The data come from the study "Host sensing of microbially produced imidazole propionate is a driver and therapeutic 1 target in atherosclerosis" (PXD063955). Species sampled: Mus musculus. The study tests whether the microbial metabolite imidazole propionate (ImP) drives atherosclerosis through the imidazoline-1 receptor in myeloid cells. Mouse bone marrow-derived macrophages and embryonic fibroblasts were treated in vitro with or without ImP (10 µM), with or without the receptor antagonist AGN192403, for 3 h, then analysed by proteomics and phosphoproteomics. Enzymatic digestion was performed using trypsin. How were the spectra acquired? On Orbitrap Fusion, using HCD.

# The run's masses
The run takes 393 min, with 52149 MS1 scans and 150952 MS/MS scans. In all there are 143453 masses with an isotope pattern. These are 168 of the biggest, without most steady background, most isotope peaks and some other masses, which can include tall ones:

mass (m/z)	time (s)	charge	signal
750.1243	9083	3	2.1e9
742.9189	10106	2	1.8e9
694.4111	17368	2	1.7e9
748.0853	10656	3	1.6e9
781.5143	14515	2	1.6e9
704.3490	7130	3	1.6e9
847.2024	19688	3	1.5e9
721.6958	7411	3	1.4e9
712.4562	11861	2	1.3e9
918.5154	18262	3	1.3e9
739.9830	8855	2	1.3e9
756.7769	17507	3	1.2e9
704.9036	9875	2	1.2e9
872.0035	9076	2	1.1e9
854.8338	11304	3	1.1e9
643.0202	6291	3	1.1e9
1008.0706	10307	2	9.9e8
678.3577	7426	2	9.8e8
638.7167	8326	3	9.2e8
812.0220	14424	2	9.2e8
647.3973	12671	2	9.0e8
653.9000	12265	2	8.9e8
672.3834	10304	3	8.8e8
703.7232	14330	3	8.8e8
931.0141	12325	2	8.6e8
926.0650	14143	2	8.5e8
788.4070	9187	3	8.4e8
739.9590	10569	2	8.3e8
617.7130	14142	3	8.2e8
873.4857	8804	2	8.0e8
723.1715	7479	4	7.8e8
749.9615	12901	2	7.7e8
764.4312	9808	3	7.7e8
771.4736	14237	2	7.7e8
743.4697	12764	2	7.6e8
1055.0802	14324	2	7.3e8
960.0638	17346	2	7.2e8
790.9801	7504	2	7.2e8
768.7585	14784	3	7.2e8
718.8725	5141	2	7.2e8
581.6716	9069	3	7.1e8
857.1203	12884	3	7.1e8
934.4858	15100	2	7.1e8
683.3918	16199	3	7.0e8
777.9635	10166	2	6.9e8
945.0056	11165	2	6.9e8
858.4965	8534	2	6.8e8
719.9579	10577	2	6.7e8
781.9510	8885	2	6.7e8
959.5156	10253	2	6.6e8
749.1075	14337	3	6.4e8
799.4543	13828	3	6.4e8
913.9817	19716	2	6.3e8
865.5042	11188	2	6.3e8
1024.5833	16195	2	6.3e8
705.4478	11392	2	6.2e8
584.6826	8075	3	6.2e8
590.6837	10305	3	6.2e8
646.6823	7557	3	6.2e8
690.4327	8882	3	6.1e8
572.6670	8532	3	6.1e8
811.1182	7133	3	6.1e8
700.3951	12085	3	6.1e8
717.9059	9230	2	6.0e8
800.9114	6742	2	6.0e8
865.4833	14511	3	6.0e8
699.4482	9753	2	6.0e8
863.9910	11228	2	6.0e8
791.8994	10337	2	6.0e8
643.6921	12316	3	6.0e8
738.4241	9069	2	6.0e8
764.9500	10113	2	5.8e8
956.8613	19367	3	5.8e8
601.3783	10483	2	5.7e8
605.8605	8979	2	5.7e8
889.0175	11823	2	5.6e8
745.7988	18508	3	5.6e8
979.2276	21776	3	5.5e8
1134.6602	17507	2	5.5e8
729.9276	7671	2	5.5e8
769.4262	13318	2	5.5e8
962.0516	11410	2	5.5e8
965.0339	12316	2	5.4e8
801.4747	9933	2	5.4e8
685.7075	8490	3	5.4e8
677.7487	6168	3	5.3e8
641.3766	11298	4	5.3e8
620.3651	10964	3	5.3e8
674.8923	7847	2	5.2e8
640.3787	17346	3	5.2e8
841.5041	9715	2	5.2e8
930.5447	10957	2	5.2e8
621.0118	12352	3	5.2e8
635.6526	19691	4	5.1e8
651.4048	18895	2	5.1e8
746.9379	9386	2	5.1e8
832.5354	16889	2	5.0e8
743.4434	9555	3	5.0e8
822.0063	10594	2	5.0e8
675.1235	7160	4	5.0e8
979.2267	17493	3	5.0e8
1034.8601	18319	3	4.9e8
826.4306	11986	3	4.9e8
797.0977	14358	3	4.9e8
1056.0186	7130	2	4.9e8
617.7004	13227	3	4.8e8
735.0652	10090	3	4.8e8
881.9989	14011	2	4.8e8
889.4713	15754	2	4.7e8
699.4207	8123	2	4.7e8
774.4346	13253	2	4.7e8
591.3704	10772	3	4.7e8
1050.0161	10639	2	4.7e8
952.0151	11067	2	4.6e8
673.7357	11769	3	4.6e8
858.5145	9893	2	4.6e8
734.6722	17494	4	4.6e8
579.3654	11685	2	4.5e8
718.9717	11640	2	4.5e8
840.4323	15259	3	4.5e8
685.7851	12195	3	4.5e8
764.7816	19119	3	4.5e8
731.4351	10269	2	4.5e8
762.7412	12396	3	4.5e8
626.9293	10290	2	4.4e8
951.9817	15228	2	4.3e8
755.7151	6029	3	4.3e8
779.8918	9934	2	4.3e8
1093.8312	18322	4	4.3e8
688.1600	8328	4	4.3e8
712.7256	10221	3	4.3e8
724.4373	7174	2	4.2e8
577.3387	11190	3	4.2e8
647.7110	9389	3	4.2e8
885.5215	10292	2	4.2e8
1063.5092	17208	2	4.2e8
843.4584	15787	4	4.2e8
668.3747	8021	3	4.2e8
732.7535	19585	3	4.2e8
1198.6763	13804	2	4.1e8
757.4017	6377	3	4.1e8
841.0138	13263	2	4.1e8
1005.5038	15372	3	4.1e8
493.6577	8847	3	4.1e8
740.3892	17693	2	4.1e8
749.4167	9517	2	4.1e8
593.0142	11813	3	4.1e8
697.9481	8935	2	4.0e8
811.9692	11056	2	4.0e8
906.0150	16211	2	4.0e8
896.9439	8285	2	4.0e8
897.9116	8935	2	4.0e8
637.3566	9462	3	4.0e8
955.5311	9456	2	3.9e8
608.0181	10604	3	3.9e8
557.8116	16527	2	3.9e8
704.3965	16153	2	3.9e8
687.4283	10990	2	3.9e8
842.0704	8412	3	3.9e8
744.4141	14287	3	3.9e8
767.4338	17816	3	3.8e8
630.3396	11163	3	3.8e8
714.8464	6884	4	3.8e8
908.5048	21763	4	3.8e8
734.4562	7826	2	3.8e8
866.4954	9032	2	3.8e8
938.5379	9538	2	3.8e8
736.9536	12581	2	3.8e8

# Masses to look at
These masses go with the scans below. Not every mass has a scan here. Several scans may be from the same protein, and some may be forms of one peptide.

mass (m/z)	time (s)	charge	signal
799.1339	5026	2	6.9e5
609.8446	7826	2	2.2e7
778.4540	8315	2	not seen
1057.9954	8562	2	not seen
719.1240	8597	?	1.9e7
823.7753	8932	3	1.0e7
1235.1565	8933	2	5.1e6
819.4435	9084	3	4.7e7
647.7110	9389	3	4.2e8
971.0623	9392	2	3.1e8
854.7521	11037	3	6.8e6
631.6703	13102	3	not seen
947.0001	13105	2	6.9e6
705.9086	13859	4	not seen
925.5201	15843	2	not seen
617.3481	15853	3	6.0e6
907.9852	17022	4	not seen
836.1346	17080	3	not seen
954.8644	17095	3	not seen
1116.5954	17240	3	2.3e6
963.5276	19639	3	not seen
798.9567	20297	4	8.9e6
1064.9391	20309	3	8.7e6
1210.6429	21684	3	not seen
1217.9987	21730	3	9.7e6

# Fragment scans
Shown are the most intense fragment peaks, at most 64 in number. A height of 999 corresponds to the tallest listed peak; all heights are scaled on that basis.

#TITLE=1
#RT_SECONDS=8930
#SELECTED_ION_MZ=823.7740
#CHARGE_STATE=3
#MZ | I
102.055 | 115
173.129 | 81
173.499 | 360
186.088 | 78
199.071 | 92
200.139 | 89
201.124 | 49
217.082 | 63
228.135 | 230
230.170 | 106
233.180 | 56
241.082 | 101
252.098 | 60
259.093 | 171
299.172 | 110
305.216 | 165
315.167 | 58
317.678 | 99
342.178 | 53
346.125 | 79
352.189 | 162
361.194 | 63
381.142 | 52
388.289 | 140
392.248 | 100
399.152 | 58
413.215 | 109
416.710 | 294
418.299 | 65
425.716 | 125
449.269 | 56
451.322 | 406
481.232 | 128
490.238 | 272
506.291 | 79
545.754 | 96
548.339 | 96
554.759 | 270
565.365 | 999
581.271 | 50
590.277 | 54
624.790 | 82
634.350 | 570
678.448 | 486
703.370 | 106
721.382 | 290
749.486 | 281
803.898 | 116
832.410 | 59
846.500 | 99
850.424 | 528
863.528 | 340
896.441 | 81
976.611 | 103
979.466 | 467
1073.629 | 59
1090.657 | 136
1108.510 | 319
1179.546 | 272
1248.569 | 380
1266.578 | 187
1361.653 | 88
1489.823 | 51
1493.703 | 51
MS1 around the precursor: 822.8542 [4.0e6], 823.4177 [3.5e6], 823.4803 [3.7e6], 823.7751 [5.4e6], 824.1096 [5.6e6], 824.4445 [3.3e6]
Putative IDs:
#1 [+304.2071]-SGGQSEEEASINLNAINK[+304.2071]: 99%
Source protein: Fructose-bisphosphate aldolase A (Aldoa, P05064)
Fragment matches: 102.055 [Imm-E] | 173.129 [int SI-CO] | 186.088 [int GQ] | 199.071 [int SE-H2O] | 200.139 [int IN-CO] | 201.124 [int SI] | 217.082 [int SE] | 228.135 [int IN] | 241.082 [int EE-H2O] | 259.093 [int EE] | 299.172 [int LNA] | 305.216 [whole tag] | 315.167 [int SIN] | 342.178 [int NLN] | 346.125 [int SEE] | 392.248 [b1] | 413.215 [int NLNA] | 449.269 [b2] | 451.322 [y1] | 506.291 [b3] | 548.339 [y2-NH3] | 565.365 [y2] | 634.350 [b4] | 678.448 [y3] | 703.370 [b5-H2O] | 721.382 [b5] | 749.486 [y4] | 832.410 [b6-H2O] | 846.500 [y5-NH3] | 850.424 [b6] | 863.528 [y5] | 976.611 [y6] | 979.466 [b7] | 1073.629 [y7-NH3] | 1090.657 [y7] | 1108.510 [b8] | 1179.546 [b9] | 1248.569 [b10-H2O] | 1266.578 [b10] | 1361.653 [b11-H2O] | 1493.703 [b12]

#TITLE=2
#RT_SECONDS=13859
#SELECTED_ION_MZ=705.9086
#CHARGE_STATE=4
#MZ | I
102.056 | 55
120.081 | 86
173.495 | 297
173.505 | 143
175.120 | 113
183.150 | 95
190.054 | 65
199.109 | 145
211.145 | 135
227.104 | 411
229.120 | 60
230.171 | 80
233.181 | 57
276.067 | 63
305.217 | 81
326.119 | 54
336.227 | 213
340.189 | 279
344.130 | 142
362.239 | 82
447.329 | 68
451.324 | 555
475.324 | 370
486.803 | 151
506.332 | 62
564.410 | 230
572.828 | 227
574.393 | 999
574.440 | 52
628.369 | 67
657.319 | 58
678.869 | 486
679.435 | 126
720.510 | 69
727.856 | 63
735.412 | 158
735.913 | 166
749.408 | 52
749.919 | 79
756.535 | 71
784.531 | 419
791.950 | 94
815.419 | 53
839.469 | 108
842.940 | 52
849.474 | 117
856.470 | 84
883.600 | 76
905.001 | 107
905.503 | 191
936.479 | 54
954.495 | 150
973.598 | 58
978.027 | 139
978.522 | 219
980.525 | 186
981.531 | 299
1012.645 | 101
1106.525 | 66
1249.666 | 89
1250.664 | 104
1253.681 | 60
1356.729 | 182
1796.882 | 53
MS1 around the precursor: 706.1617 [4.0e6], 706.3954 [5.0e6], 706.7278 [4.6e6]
Putative IDs:
#1 [+304.2071]-GIVPIVEPEILPDGDHDLK[+304.2071]R: 99%
Source protein: Fructose-bisphosphate aldolase A (Aldoa, P05064) (or a close relative)
Fragment matches: 102.056 [Imm-E] | 175.120 [y1] | 305.217 [whole tag] | 340.189 [int PEI] | 362.239 [b1] | 447.329 [a2] | 475.324 [b2] | 486.803 [y5 2+] | 572.828 [y7 2+] | 574.393 [b3] | 678.869 [y9 2+] | 720.510 [y3] | 735.412 [y10 2+] | 735.913 [y10 2+ isotope] | 756.535 [a5] | 784.531 [b5] | 791.950 [y11 2+] | 856.470 [y12 2+] | 883.600 [b6] | 905.001 [y13 2+] | 905.503 [y13 2+ isotope] | 1012.645 [b7] | 1356.729 [y9]

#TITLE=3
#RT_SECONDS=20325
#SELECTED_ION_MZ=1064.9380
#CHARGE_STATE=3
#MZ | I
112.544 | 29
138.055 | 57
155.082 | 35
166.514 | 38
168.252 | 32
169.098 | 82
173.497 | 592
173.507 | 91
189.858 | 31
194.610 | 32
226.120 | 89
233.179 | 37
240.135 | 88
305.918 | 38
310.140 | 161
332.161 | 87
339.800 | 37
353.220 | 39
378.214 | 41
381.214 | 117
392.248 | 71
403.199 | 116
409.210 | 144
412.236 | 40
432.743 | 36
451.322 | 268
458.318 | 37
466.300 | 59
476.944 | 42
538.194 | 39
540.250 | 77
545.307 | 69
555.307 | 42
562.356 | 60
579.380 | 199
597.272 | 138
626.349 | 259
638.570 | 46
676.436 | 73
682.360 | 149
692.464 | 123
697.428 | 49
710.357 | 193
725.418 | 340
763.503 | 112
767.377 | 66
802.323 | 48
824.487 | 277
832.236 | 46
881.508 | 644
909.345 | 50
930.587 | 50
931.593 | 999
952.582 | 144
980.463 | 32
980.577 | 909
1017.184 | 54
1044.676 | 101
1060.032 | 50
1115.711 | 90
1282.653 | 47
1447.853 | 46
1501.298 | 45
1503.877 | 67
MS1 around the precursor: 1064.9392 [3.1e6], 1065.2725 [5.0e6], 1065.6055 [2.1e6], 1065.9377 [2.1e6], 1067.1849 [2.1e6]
Putative IDs:
#1 [+304.2071]-SYAVVGVPPDVMGIGPAYAIPAALQK[+304.2071]: 99%
Source protein: 3-ketoacyl-CoA thiolase A, peroxisomal (Acaa1a, Q921H8) (or a close relative)
Fragment matches: 155.082 [int GP] | 169.098 [int PA] | 226.120 [int GPA] | 240.135 [int PAA] | 310.140 [int PPD] | 332.161 [int PAY] | 353.220 [int VGVP] | 392.248 [b1] | 403.199 [int PAYA] | 409.210 [int VPPD] | 451.322 [y1] | 466.300 [y6 2+] | 540.250 [int PPDVM] | 555.307 [b2] | 562.356 [y2-NH3] | 579.380 [y2] | 597.272 [int PPDVMG] | 626.349 [b3] | 692.464 [y3] | 725.418 [b4] | 763.503 [y4] | 824.487 [b5] | 881.508 [b6] | 931.593 [y6] | 952.582 [a7] | 980.577 [b7] | 1044.676 [y7] | 1115.711 [y8] | 1503.877 [y12]

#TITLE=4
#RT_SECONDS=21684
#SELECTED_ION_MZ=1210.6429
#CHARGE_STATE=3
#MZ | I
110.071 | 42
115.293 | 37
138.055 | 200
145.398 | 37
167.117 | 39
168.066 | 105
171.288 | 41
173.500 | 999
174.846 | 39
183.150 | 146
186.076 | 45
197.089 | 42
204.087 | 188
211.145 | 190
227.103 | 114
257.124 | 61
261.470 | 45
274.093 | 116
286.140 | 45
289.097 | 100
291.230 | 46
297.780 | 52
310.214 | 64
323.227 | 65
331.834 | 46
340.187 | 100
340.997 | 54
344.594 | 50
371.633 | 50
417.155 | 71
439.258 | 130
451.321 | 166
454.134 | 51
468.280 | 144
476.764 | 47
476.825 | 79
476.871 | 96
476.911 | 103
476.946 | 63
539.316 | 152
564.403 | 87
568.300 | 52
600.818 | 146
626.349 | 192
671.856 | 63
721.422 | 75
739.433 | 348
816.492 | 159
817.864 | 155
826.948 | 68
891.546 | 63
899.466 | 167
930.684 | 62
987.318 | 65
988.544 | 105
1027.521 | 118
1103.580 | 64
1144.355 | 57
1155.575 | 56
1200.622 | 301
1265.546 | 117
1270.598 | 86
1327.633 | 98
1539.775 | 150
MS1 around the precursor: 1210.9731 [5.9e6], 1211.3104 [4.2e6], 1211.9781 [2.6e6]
Putative IDs:
#1 [+304.2071]-YASIC[+57.0215]QQN[+0.9840]GIVPIVEPEILPDGDHDLK[+304.2071]: 98%
Source protein: Fructose-bisphosphate aldolase A (Aldoa, P05064) (or a close relative)
Fragment matches: 110.071 [Imm-H] | 286.140 [int N[+0.9840]GI] | 310.214 [int IVP] | 340.187 [int PEI] | 417.155 [int C[+57.0215]QQ] | 439.258 [int PIVE] | 451.321 [y1] | 468.280 [b1] | 539.316 [b2] | 564.403 [y2] | 600.818 [y8 2+] | 626.349 [b3] | 721.422 [b4-H2O] | 739.433 [b4] | 816.492 [y4] | 826.948 [y12 2+] | 899.466 [b5] | 988.544 [y6] | 1027.521 [b6] | 1103.580 [y7] | 1155.575 [b7] | 1200.622 [y8] | 1270.598 [b8] | 1327.633 [b9] | 1539.775 [b11]

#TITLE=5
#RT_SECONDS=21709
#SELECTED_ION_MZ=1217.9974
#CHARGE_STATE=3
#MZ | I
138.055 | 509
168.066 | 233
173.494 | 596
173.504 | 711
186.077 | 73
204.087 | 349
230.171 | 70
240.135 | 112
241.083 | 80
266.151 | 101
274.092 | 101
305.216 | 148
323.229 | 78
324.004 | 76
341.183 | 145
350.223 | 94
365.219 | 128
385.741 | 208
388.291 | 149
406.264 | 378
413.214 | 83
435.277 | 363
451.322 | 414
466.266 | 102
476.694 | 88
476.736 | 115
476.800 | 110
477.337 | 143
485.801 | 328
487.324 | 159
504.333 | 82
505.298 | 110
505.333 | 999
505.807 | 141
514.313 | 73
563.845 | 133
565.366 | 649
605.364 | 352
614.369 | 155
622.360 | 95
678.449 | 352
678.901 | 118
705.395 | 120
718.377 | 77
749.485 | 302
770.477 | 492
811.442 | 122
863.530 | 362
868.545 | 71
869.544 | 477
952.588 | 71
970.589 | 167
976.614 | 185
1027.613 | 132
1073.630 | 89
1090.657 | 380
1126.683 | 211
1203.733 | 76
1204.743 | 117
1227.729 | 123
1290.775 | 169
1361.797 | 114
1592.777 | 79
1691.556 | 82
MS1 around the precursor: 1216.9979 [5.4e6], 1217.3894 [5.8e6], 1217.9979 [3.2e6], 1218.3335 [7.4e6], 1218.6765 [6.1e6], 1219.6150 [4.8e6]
Against scan 1, the neutral mass is about 1182.67 Da heavier. The peaks in common include scan 1's y1, y2, y3, y4, y5, y6 and y7.
Putative IDs:
#1 [+304.2071]-TVPPAVTGVTFLSGGQSEEEASINLNAINK[+304.2071]: 99%
Source protein: Fructose-bisphosphate aldolase A (Aldoa, P05064)
Fragment matches: 266.151 [int PPA] | 305.216 [whole tag] | 365.219 [int VPPA] | 406.264 [b1] | 413.214 [int NLNA] | 451.322 [y1] | 466.266 [int PPAVT] | 477.337 [a2] | 487.324 [b2-H2O] | 505.333 [b2] | 565.366 [y2] | 678.449 [y3] | 749.485 [y4] | 770.477 [b5] | 863.530 [y5] | 869.544 [b6] | 952.588 [b7-H2O] | 970.589 [b7] | 976.614 [y6] | 1027.613 [b8] | 1073.630 [y7-NH3] | 1090.657 [y7] | 1126.683 [b9] | 1203.733 [y8] | 1227.729 [b10] | 1290.775 [y9]

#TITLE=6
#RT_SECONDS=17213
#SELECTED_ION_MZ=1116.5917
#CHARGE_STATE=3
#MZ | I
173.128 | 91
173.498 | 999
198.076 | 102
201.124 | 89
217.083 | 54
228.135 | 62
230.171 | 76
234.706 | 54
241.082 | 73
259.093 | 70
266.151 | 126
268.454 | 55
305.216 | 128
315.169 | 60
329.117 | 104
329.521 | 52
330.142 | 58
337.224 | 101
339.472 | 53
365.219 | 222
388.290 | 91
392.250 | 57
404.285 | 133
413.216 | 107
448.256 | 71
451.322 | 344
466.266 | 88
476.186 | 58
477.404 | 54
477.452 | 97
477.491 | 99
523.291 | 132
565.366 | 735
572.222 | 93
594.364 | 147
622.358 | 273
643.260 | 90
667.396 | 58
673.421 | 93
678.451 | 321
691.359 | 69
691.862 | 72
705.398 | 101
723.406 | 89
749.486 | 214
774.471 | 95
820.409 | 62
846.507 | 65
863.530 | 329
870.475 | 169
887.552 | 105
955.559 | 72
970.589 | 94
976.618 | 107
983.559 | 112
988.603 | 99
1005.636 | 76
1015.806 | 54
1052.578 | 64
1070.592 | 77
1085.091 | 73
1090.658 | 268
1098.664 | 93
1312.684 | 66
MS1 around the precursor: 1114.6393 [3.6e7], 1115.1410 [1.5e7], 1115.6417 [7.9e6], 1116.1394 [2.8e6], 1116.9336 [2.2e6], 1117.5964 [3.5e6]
Against scan 5, this peptide measures about 304.22 Da lighter. Shared peaks include that scan's y1, y2, y3, y4, y5, y6 and y7. Moved by the same mass: scan 5's b5 to 466.266, b8 to 723.406.
Putative IDs:
#1 TVPPAVTGVTFLSGGQSEEEASINLNAINK[+304.2071]: 90%
Source protein: Fructose-bisphosphate aldolase A (Aldoa, P05064)
Fragment matches: 173.128 [a2] | 201.124 [b2] | 266.151 [int PPA] | 305.216 [whole tag] | 315.169 [int SIN] | 330.142 [int SGGQ] | 365.219 [int VPPA] | 413.216 [int NLNA] | 448.256 [b5-H2O] | 451.322 [y1] | 466.266 [b5] | 523.291 [int PPAVTG] | 565.366 [y2] | 678.451 [y3] | 705.398 [b8-H2O] | 723.406 [b8] | 749.486 [y4] | 846.507 [y5-NH3] | 863.530 [y5] | 976.618 [y6] | 1052.578 [b11-H2O] | 1070.592 [b11] | 1090.658 [y7]

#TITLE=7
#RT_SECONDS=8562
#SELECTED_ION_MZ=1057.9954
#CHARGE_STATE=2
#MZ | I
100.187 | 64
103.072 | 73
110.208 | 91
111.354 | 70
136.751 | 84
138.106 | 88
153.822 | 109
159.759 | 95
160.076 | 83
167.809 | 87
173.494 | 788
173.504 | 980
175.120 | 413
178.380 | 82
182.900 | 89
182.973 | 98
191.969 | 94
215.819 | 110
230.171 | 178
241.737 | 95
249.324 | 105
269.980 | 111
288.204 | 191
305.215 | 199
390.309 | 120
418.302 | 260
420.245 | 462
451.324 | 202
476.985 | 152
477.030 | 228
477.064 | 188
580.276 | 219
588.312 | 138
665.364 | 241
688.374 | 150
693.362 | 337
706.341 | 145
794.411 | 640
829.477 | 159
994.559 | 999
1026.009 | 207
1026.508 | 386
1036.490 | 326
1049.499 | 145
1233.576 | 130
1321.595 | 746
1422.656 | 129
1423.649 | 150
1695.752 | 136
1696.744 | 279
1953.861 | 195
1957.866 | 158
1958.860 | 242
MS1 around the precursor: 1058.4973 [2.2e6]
Putative IDs:
#1 [+304.2071]-DC[+57.0215]LTPMGMTSENVAER: 90%
Source protein: 3-ketoacyl-CoA thiolase A, peroxisomal (Acaa1a, Q921H8)
Fragment matches: 175.120 [y1] | 305.215 [whole tag] | 420.245 [b1] | 580.276 [b2] | 588.312 [y5] | 665.364 [a3] | 693.362 [b3] | 794.411 [b4] | 1036.490 [y9] | 1049.499 [parent-NH3 2+] | 1321.595 [y12] | 1422.656 [y13] | 1423.649 [y13 isotope] | 1695.752 [y15]

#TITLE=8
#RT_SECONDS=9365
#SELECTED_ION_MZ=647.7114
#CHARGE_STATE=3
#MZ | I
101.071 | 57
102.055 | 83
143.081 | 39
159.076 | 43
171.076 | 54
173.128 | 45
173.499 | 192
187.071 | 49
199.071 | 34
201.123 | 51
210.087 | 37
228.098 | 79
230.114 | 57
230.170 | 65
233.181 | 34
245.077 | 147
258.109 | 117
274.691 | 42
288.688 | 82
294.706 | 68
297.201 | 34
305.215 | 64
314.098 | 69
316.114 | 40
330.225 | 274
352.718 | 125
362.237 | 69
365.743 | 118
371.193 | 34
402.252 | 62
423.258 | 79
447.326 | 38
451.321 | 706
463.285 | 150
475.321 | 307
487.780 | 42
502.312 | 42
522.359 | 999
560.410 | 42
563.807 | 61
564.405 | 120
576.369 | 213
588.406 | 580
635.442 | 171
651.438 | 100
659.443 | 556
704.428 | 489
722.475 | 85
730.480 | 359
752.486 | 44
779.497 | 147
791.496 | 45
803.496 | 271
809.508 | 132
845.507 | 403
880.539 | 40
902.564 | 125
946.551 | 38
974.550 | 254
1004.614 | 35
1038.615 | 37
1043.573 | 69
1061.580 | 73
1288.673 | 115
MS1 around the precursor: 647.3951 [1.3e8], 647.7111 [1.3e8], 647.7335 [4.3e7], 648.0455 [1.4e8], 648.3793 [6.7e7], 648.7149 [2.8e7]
Putative IDs:
#1 [+304.2071]-GILAADESTGSIAK[+304.2071]: 99%
Source protein: Fructose-bisphosphate aldolase A (Aldoa, P05064)
Fragment matches: 102.055 [Imm-E] | 143.081 [int AA] | 159.076 [int TG] | 173.128 [int SI-CO] | 187.071 [int AD] | 201.123 [int SI] | 245.077 [int DE] | 258.109 [int AAD] | 305.215 [whole tag] | 316.114 [int ADE] | 362.237 [b1] | 371.193 [int LAAD] | 447.326 [a2] | 451.321 [y1] | 475.321 [b2] | 522.359 [y2] | 560.410 [a3] | 588.406 [b3] | 635.442 [y3] | 659.443 [b4] | 722.475 [y4] | 730.480 [b5] | 779.497 [y5] | 845.507 [b6] | 880.539 [y6] | 946.551 [a7] | 974.550 [b7] | 1043.573 [b8-H2O] | 1061.580 [b8] | 1288.673 [b11-H2O]
Further peaks fit a co-eluting peptide: [+304.2071]-GTIQVVTQGTSLK[+304.2071]/3 at m/z 647.40, with 463.285 [b2] | 564.405 [y2] | 576.369 [b3] | 651.438 [y3] | 704.428 [b4] | 752.486 [y4] | 803.496 [b5] | 809.508 [y5] | 902.564 [b6] | 1038.615 [y7]

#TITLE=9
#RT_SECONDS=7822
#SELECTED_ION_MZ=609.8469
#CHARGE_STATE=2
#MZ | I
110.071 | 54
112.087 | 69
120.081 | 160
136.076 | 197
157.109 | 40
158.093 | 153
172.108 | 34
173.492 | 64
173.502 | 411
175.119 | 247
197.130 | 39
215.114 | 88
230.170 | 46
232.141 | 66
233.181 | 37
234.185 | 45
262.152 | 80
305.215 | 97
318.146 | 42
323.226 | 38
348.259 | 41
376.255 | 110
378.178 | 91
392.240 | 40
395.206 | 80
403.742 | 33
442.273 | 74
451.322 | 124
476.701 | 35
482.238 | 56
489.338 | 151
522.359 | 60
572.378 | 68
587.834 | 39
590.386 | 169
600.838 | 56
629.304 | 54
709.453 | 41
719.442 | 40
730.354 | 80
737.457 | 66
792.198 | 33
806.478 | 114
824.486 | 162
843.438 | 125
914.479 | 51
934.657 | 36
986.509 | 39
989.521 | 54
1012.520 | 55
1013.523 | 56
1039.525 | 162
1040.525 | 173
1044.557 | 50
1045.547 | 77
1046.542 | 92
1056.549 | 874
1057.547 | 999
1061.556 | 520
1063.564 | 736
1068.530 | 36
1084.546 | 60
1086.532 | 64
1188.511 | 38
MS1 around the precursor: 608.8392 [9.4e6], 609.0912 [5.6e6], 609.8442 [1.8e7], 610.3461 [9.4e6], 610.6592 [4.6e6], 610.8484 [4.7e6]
Putative IDs:
#1 [+304.2071]-ALTFSYGR: 99%
Source protein: Fructose-bisphosphate aldolase A (Aldoa, P05064) (or a close relative)
Fragment matches: 112.087 [Imm-R-NH3] | 120.081 [Imm-F] | 136.076 [Imm-Y] | 157.109 [y1-H2O] | 158.093 [y1-NH3] | 175.119 [y1] | 215.114 [y2-NH3] | 232.141 [y2] | 305.215 [whole tag] | 348.259 [a1] | 376.255 [b1] | 378.178 [y3-NH3] | 395.206 [y3] | 482.238 [y4] | 489.338 [b2] | 572.378 [b3-H2O] | 590.386 [b3] | 600.838 [parent-H2O 2+] | 629.304 [y5] | 719.442 [b4-H2O] | 730.354 [y6] | 737.457 [b4] | 806.478 [b5-H2O] | 824.486 [b5] | 843.438 [y7]

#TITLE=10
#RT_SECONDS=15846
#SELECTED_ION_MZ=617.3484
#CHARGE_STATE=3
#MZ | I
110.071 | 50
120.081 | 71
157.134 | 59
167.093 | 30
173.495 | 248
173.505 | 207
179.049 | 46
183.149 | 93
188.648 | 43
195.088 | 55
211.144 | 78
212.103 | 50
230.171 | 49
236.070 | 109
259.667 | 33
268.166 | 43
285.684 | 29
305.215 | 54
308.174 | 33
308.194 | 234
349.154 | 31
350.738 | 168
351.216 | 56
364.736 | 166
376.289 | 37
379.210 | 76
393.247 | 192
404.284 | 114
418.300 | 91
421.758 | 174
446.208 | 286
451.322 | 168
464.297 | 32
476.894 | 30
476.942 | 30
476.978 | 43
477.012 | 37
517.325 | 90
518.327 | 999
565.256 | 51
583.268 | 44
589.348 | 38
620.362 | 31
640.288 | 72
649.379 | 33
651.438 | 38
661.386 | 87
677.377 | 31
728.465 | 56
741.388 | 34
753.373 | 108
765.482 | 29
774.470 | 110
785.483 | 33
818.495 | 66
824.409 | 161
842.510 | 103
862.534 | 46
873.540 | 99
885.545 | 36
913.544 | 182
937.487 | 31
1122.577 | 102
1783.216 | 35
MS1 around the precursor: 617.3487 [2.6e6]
Putative IDs:
#1 [+304.2071]-VNPLGGAIALGHPLGC[+57.0215]: 99%
Source protein: 3-ketoacyl-CoA thiolase A, peroxisomal (Acaa1a, Q921H8) (or a close relative)
Fragment matches: 110.071 [Imm-H] | 167.093 [int GH-CO] | 179.049 [y1] | 183.149 [int PL-CO] | 195.088 [int GH] | 211.144 [int PL] | 212.103 [int NP] | 236.070 [y2] | 268.166 [int PLG] | 305.215 [whole tag] | 308.174 [int LGH] | 349.154 [y3] | 376.289 [a1] | 379.210 [int ALGH] | 404.284 [b1] | 446.208 [y4] | 518.327 [b2] | 583.268 [y5] | 640.288 [y6] | 728.465 [b4] | 753.373 [y7] | 785.483 [b5] | 824.409 [y8] | 842.510 [b6] | 885.545 [a7] | 913.544 [b7] | 937.487 [y9] | 1122.577 [y12]

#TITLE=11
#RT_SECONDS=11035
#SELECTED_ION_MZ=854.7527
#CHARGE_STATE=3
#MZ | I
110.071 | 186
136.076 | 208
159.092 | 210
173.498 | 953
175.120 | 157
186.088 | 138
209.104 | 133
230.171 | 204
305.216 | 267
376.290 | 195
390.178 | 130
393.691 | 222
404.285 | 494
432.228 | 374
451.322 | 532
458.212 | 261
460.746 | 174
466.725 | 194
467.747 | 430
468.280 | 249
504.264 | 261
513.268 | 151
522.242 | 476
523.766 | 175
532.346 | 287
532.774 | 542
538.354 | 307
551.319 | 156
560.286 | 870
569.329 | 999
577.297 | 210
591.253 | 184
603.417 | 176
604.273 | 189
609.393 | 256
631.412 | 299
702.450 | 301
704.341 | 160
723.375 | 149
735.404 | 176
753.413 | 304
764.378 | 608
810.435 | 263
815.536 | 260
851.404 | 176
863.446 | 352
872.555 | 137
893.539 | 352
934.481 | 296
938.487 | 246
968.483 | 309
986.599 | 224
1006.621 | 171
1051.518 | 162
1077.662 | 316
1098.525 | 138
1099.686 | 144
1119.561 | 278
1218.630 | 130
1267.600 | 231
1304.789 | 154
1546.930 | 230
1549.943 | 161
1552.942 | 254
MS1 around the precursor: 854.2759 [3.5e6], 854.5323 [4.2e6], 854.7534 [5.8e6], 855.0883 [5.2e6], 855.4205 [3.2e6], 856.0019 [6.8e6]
Putative IDs:
#1 [+304.2071]-YTPSGQSGAAASESLFISNHAY: 99%
Source protein: Fructose-bisphosphate aldolase A (Aldoa, P05064)
Fragment matches: 110.071 [Imm-H] | 136.076 [Imm-Y] | 305.216 [whole tag] | 390.178 [y3] | 468.280 [b1] | 551.319 [b2-H2O] | 569.329 [b2] | 591.253 [y5] | 704.341 [y6] | 735.404 [b4-H2O] | 753.413 [b4] | 810.435 [b5] | 851.404 [y7] | 938.487 [b6] | 1051.518 [y9] | 1267.600 [y11]
Further peaks fit a co-eluting peptide: [+304.2071]-VQVALGNIASK[+304.2071]/2 at m/z 854.54, with 451.322 [y1] | 532.346 [b2] | 538.354 [y2] | 609.393 [y3] | 631.412 [b3] | 702.450 [b4] | 815.536 [b5] | 872.555 [b6] | 893.539 [y6] | 986.599 [b7] | 1006.621 [y7] | 1077.662 [y8] | 1099.686 [b8] | 1304.789 [y10]

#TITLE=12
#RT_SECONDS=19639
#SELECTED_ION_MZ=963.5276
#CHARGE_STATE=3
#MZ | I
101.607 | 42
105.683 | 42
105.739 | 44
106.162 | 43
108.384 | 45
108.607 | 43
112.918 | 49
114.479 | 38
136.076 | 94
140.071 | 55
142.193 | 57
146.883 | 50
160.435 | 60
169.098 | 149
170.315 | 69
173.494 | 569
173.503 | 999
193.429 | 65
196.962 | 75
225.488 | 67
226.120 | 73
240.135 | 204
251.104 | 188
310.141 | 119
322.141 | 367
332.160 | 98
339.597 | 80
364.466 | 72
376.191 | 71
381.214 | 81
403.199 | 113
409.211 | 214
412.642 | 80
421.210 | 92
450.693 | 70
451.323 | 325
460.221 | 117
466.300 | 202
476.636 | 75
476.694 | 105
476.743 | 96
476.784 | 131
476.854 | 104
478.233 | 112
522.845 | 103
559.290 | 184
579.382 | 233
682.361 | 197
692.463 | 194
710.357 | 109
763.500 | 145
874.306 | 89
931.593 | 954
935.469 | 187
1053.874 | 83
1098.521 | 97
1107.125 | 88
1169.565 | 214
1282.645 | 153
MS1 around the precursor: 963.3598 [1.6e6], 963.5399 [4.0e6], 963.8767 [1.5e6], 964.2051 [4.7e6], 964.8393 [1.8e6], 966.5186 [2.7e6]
Compared with scan 3, this peptide measures about 304.23 Da lighter. The peaks in common include that scan's y1, y2, y3, y4, y6 and y6 2+.
Putative IDs:
#1 SYAVVGVPPDVMGIGPAYAIPAALQK[+304.2071]: 90%
Source protein: 3-ketoacyl-CoA thiolase A, peroxisomal (Acaa1a, Q921H8) (or a close relative)
Fragment matches: 136.076 [Imm-Y] | 226.120 [int GPA] | 240.135 [int PAA] | 251.104 [b2] | 310.141 [int PPD] | 322.141 [b3] | 332.160 [int PAY] | 403.199 [b4-H2O] | 409.211 [int VPPD] | 421.210 [b4] | 451.323 [y1] | 466.300 [y6 2+] | 522.845 [y7 2+] | 559.290 [b6-H2O] | 579.382 [y2] | 692.463 [y3] | 763.500 [y4] | 931.593 [y6] | 1107.125 [y19 2+]

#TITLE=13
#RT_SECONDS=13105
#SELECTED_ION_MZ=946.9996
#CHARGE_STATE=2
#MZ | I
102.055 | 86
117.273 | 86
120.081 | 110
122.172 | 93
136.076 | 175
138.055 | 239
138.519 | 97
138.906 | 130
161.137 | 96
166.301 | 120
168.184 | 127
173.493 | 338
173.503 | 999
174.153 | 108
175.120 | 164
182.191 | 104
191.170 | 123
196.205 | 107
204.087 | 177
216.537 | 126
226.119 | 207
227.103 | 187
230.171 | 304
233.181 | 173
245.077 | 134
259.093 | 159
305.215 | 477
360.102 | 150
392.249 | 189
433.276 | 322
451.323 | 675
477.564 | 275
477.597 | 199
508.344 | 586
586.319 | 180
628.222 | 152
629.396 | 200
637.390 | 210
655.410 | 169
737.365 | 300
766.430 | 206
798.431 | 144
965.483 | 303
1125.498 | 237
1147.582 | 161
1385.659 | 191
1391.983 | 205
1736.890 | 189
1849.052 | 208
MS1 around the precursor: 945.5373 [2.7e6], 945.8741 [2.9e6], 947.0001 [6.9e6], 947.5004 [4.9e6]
Putative IDs:
#1 [+304.2071]-SETDLDC[+57.0215]IFGK[+304.2071]: 99%
Source protein: PIN2/TERF1-interacting telomerase inhibitor 1 (Pinx1, Q9CZX5)
Fragment matches: 102.055 [Imm-E] | 120.081 [Imm-F] | 305.215 [whole tag] | 392.249 [b1] | 451.323 [y1] | 508.344 [y2] | 655.410 [y3] | 737.365 [b4] | 965.483 [b6] | 1125.498 [b7] | 1385.659 [b9]

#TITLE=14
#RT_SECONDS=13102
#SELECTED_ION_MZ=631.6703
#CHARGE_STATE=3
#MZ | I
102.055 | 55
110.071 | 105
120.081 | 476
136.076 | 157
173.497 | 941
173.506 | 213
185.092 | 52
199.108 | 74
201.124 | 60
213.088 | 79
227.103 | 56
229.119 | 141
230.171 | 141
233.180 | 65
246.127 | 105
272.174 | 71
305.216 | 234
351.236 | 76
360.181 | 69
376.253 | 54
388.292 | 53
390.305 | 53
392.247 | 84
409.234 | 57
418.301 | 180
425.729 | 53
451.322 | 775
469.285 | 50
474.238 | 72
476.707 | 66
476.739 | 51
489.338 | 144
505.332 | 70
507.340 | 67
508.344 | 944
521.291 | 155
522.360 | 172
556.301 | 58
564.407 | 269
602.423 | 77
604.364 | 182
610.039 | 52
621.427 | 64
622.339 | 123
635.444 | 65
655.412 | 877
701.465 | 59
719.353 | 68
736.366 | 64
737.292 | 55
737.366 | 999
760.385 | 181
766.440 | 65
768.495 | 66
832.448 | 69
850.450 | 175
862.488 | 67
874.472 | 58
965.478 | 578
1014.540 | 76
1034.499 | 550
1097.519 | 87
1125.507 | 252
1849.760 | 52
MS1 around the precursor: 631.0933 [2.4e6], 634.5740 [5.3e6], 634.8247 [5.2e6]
Same neutral mass as scan 13, at another charge and at about the same time. Shared peaks include scan 13's b1, b4, b6, b7, y1, y2 and y3.
Putative IDs:
#1 [+304.2071]-SETDLDC[+57.0215]IFGK[+304.2071]: 99%
Source protein: PIN2/TERF1-interacting telomerase inhibitor 1 (Pinx1, Q9CZX5)
Fragment matches: 102.055 [Imm-E] | 120.081 [Imm-F] | 201.124 [int DL-CO] | 229.119 [int DL] | 305.216 [whole tag] | 392.247 [b1] | 451.322 [y1] | 508.344 [y2] | 521.291 [b2] | 622.339 [b3] | 655.412 [y3] | 719.353 [b4-H2O] | 737.366 [b4] | 768.495 [y4] | 850.450 [b5] | 965.478 [b6] | 1097.519 [a7] | 1125.507 [b7]

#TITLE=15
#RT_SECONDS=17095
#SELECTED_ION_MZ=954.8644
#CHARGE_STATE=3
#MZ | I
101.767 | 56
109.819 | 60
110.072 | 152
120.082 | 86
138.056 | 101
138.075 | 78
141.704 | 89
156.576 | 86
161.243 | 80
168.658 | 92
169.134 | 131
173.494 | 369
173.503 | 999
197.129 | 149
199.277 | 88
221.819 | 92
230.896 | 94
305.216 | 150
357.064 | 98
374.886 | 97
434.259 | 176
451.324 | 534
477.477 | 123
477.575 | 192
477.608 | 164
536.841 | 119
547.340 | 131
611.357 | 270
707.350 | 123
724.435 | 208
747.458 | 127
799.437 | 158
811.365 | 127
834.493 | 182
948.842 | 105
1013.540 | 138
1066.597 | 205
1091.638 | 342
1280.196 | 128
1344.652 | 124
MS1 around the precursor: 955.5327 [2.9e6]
Putative IDs:
#1 [+304.2071]-ELLSSLGSPVVLC[+57.0215]HNDLLC[+57.0215]K[+304.2071]: 99%
Source protein: Ethanolamine kinase 1 (Etnk1, Q9D4V0)
Fragment matches: 110.072 [Imm-H] | 305.216 [whole tag] | 434.259 [b1] | 451.324 [y1] | 547.340 [b2] | 611.357 [y2] | 724.435 [y3] | 747.458 [b4] | 834.493 [b5] | 948.842 [parent-H2O 3+] | 1013.540 [b16 2+] | 1066.597 [y6] | 1091.638 [b8]

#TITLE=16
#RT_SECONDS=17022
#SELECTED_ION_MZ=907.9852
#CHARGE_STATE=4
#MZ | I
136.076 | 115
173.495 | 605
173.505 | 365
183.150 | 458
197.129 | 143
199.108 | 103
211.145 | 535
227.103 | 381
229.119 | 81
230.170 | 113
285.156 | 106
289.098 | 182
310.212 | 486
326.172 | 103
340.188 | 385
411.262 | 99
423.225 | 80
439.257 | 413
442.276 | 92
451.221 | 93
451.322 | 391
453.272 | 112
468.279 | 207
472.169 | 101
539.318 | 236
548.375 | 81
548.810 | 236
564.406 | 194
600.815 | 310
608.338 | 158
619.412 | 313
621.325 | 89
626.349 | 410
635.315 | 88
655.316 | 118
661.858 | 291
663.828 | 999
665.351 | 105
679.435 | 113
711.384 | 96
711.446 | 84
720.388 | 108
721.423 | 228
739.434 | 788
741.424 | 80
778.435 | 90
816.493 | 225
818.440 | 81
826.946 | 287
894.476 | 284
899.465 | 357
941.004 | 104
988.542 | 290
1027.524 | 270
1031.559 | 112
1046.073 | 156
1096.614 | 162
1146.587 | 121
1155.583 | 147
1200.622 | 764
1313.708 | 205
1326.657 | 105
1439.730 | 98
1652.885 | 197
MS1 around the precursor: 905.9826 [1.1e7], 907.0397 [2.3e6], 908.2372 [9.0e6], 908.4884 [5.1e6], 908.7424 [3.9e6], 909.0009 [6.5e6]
Against scan 4, the neutral mass is about 1.00 Da lighter. Recurring here: that scan's b7, y1, y2, y4, y6, y8, y8 2+ and y12 2+. Shifted by that mass: that scan's b9 to 1326.657.
Putative IDs:
#1 [+304.2071]-YASIC[+57.0215]QQNGIVPIVEPEILPDGDHDLK[+304.2071]: 99%
Source protein: Fructose-bisphosphate aldolase A (Aldoa, P05064) (or a close relative)
Fragment matches: 136.076 [Imm-Y] | 183.150 [int PI-CO] | 197.129 [int VP] | 199.108 [int EP-CO] | 211.145 [int PI] | 227.103 [int EP] | 229.119 [int VE] | 285.156 [int NGI] | 289.098 [int C[+57.0215]Q] | 310.212 [int IVP] | 326.172 [int VEP] | 340.188 [int PEI] | 439.257 [int PIVE] | 451.322 [y1] | 453.272 [int PEIL] | 468.279 [b1] | 539.318 [b2] | 564.406 [y2] | 600.815 [y8 2+] | 608.338 [b3-H2O] | 626.349 [b3] | 665.351 [int PIVEPE] | 679.435 [y3] | 721.423 [b4-H2O] | 739.434 [b4] | 816.493 [y4] | 818.440 [y12-NH3 2+] | 826.946 [y12 2+] | 899.465 [b5] | 941.004 [y14 2+] | 988.542 [y6] | 1027.524 [b6] | 1046.073 [y16 2+] | 1155.583 [b7] | 1200.622 [y8] | 1313.708 [y9] | 1326.657 [b9] | 1439.730 [b10] | 1652.885 [y12]

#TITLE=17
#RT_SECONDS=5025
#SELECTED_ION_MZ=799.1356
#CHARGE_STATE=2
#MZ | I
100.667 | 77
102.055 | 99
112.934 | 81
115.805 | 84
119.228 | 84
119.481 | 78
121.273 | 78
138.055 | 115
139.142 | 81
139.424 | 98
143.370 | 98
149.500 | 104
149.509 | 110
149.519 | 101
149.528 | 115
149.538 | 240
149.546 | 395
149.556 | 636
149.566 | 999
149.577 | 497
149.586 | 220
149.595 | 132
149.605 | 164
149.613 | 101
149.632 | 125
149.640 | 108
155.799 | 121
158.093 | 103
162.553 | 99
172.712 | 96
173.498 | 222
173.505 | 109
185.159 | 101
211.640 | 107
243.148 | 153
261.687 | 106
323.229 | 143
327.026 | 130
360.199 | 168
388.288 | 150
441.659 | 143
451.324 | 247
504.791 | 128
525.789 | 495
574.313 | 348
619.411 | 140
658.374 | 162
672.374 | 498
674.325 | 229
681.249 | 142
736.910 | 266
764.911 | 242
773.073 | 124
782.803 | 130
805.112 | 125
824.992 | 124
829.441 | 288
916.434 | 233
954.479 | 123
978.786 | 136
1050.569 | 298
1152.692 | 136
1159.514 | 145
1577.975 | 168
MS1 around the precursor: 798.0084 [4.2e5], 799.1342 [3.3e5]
Putative IDs: unknown

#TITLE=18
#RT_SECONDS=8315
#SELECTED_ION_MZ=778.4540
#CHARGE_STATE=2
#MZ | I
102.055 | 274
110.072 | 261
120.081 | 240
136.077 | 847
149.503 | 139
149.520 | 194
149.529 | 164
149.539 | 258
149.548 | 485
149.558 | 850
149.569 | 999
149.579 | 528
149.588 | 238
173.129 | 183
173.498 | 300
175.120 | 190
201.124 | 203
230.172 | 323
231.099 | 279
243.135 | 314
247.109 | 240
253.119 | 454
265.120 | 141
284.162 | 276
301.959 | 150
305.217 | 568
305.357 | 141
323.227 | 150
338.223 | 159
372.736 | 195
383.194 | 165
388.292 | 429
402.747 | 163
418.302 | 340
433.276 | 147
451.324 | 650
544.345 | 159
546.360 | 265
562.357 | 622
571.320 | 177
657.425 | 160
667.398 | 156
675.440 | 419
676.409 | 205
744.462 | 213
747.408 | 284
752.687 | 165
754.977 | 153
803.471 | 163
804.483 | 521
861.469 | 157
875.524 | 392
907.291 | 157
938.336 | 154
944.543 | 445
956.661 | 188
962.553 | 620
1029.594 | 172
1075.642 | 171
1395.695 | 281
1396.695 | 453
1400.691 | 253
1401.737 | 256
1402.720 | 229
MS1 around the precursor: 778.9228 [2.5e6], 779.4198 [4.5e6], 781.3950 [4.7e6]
Putative IDs: unidentified

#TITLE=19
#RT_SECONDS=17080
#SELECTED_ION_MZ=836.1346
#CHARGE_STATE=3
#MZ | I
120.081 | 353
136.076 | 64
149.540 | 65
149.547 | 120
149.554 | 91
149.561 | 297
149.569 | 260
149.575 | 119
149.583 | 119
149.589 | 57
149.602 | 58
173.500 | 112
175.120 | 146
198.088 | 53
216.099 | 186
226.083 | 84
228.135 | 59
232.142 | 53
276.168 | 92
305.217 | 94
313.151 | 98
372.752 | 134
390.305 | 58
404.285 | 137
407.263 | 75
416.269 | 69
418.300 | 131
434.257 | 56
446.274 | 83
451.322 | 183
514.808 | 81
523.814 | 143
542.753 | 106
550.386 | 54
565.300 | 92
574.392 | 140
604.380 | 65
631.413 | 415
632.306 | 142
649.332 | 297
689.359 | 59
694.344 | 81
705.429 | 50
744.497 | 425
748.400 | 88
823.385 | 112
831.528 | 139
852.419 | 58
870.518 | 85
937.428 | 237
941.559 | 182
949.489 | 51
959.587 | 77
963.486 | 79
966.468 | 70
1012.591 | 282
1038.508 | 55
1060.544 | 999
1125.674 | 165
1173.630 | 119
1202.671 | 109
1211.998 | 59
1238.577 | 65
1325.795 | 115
Putative IDs:
#1 [+304.2071]-VGLGISQSSSLLPSQVPFETR: 99%
Source protein: Phosphatidylinositol-3,5-bisphosphate 3-phosphatase MTMR3 (Mtmr3, Q8K296)
Fragment matches: 120.081 [Imm-F] | 175.120 [y1] | 198.088 [int SQ-H2O] | 216.099 [int SQ] | 228.135 [int QV] | 276.168 [y2] | 305.217 [whole tag] | 313.151 [int PSQ] | 404.285 [b1] | 574.392 [b3] | 631.413 [b4] | 632.306 [y5-NH3] | 649.332 [y5] | 744.497 [b5] | 748.400 [y6] | 831.528 [b6] | 959.587 [b7] | 963.486 [y8] | 1060.544 [y9] | 1173.630 [y10] | 1202.671 [b10-H2O]
Further peaks fit a co-eluting peptide: [+304.2071]-EMEENFALEAANYQDTIGR/3 at m/z 835.74, with 232.142 [y2] | 446.274 [y4] | 565.300 [b2] | 689.359 [y6] | 694.344 [b3] | 823.385 [b4] | 852.419 [y7] | 937.428 [b5] | 966.468 [y8]

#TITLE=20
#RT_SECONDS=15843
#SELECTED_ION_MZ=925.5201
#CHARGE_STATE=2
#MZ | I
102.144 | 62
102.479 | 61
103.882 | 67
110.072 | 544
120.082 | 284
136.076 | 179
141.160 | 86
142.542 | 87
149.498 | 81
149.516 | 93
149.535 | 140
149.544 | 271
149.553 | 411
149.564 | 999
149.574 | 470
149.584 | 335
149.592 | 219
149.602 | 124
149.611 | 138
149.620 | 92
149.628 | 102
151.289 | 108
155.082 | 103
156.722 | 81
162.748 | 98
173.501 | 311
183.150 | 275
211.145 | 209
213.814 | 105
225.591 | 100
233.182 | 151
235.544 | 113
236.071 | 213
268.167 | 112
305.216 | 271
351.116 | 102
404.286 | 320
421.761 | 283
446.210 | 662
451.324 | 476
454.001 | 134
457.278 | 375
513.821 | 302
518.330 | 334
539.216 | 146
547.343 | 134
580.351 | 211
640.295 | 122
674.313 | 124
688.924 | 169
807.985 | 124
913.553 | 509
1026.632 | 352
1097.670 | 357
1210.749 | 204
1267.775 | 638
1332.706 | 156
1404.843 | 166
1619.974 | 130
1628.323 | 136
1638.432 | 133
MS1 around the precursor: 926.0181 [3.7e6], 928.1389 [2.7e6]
Same neutral mass as scan 10, at another charge and at about the same time. The peaks in common include scan 10's b1, b2, b7, y2, y4 and y6.
Putative IDs:
#1 [+304.2071]-VNPLGGAIALGHPLGC[+57.0215]: 99%
Source protein: 3-ketoacyl-CoA thiolase A, peroxisomal (Acaa1a, Q921H8) (or a close relative)
Fragment matches: 110.072 [Imm-H] | 236.071 [y2] | 268.167 [int PLG] | 305.216 [whole tag] | 404.286 [b1] | 446.210 [y4] | 518.330 [b2] | 640.295 [y6] | 807.985 [b14 2+] | 913.553 [b7] | 1026.632 [b8] | 1097.670 [b9] | 1210.749 [b10] | 1267.775 [b11] | 1332.706 [y14] | 1404.843 [b12]

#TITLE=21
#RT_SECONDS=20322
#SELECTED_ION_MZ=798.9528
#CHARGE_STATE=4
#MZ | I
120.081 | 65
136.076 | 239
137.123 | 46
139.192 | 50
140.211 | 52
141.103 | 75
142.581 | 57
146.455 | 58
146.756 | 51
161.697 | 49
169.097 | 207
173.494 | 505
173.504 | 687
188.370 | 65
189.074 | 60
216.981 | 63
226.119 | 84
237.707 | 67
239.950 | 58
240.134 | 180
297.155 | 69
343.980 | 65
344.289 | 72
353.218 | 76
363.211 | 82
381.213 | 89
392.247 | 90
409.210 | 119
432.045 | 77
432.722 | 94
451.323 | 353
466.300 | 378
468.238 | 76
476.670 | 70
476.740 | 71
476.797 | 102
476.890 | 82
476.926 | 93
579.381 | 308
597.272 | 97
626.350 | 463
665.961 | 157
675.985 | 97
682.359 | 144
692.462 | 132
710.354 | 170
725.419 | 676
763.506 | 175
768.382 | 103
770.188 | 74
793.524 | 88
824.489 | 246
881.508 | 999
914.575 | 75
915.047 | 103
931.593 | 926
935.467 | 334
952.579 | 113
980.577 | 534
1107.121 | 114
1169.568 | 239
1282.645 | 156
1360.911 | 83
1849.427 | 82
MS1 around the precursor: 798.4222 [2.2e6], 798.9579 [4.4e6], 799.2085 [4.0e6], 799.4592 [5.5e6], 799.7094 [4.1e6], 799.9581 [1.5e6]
Same neutral mass as scan 3, in a different charge state and at about the same time. The peaks in common include that scan's b6, b7, y1, y2, y3, y4, y6 and y6 2+.
Putative IDs:
#1 [+304.2071]-SYAVVGVPPDVMGIGPAYAIPAALQK[+304.2071]: 90%
Source protein: 3-ketoacyl-CoA thiolase A, peroxisomal (Acaa1a, Q921H8) (or a close relative)
Fragment matches: 136.076 [Imm-Y] | 141.103 [int PA-CO] | 169.097 [int PA] | 226.119 [int GPA] | 240.134 [int PAA] | 353.218 [int VGVP] | 392.247 [b1] | 409.210 [int VPPD] | 451.323 [y1] | 466.300 [y6 2+] | 579.381 [y2] | 597.272 [int PPDVMG] | 626.350 [b3] | 692.462 [y3] | 725.419 [b4] | 763.506 [y4] | 824.489 [b5] | 881.508 [b6] | 931.593 [y6] | 952.579 [a7] | 980.577 [b7] | 1107.121 [y19 2+]

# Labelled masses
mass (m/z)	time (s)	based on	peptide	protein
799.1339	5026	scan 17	unassigned	-
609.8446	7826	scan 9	[+304.2071]-ALTFSYGR	Aldoa (or a close relative)
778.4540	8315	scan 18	unassigned	-
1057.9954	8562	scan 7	[+304.2071]-DC[+57.0215]LTPMGMTSENVAER	Acaa1a
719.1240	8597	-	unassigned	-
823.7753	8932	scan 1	[+304.2071]-SGGQSEEEASINLNAINK[+304.2071]	Aldoa
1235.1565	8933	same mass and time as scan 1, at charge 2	[+304.2071]-SGGQSEEEASINLNAINK[+304.2071]	Aldoa
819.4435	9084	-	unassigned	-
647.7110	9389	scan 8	[+304.2071]-GILAADESTGSIAK[+304.2071]	Aldoa
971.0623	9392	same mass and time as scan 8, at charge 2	[+304.2071]-GILAADESTGSIAK[+304.2071]	Aldoa
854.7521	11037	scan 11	[+304.2071]-YTPSGQSGAAASESLFISNHAY	Aldoa
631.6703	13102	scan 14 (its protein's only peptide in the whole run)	[+304.2071]-SETDLDC[+57.0215]IFGK[+304.2071]	Pinx1 (rests on one peptide)
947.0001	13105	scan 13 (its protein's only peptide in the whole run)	[+304.2071]-SETDLDC[+57.0215]IFGK[+304.2071]	Pinx1 (rests on one peptide)
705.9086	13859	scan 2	[+304.2071]-GIVPIVEPEILPDGDHDLK[+304.2071]R	Aldoa (or a close relative)
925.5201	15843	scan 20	[+304.2071]-VNPLGGAIALGHPLGC[+57.0215]	Acaa1a (or a close relative)
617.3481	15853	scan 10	[+304.2071]-VNPLGGAIALGHPLGC[+57.0215]	Acaa1a (or a close relative)
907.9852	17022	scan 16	[+304.2071]-YASIC[+57.0215]QQNGIVPIVEPEILPDGDHDLK[+304.2071]	Aldoa (or a close relative)
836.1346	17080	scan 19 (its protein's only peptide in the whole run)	[+304.2071]-VGLGISQSSSLLPSQVPFETR	Mtmr3 (rests on one peptide)
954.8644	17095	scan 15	[+304.2071]-ELLSSLGSPVVLC[+57.0215]HNDLLC[+57.0215]K[+304.2071]	Etnk1
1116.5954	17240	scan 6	TVPPAVTGVTFLSGGQSEEEASINLNAINK[+304.2071]	Aldoa
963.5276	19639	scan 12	SYAVVGVPPDVMGIGPAYAIPAALQK[+304.2071]	Acaa1a (or a close relative)
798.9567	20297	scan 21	[+304.2071]-SYAVVGVPPDVMGIGPAYAIPAALQK[+304.2071]	Acaa1a (or a close relative)
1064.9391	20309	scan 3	[+304.2071]-SYAVVGVPPDVMGIGPAYAIPAALQK[+304.2071]	Acaa1a (or a close relative)
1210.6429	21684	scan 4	[+304.2071]-YASIC[+57.0215]QQN[+0.9840]GIVPIVEPEILPDGDHDLK[+304.2071]	Aldoa (or a close relative)
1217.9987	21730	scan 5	[+304.2071]-TVPPAVTGVTFLSGGQSEEEASINLNAINK[+304.2071]	Aldoa

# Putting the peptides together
- Scans 1, 2, 4, 5, 6, 8, 9, 11 and 16: 7 peptides of Fructose-bisphosphate aldolase A (Aldoa, P05064). These scans cover residues 29-42, 174-201, 260-289, 297-304 and 343-364 of its 364 residues. 3 of the peptides could also come from a close relative.
- Scans 3, 7, 10, 12, 20 and 21: 3 peptides of 3-ketoacyl-CoA thiolase A, peroxisomal (Acaa1a, Q921H8). These scans cover residues 176-191, 306-331 and 366-381 of its 424 residues. 2 of the peptides could also come from a close relative.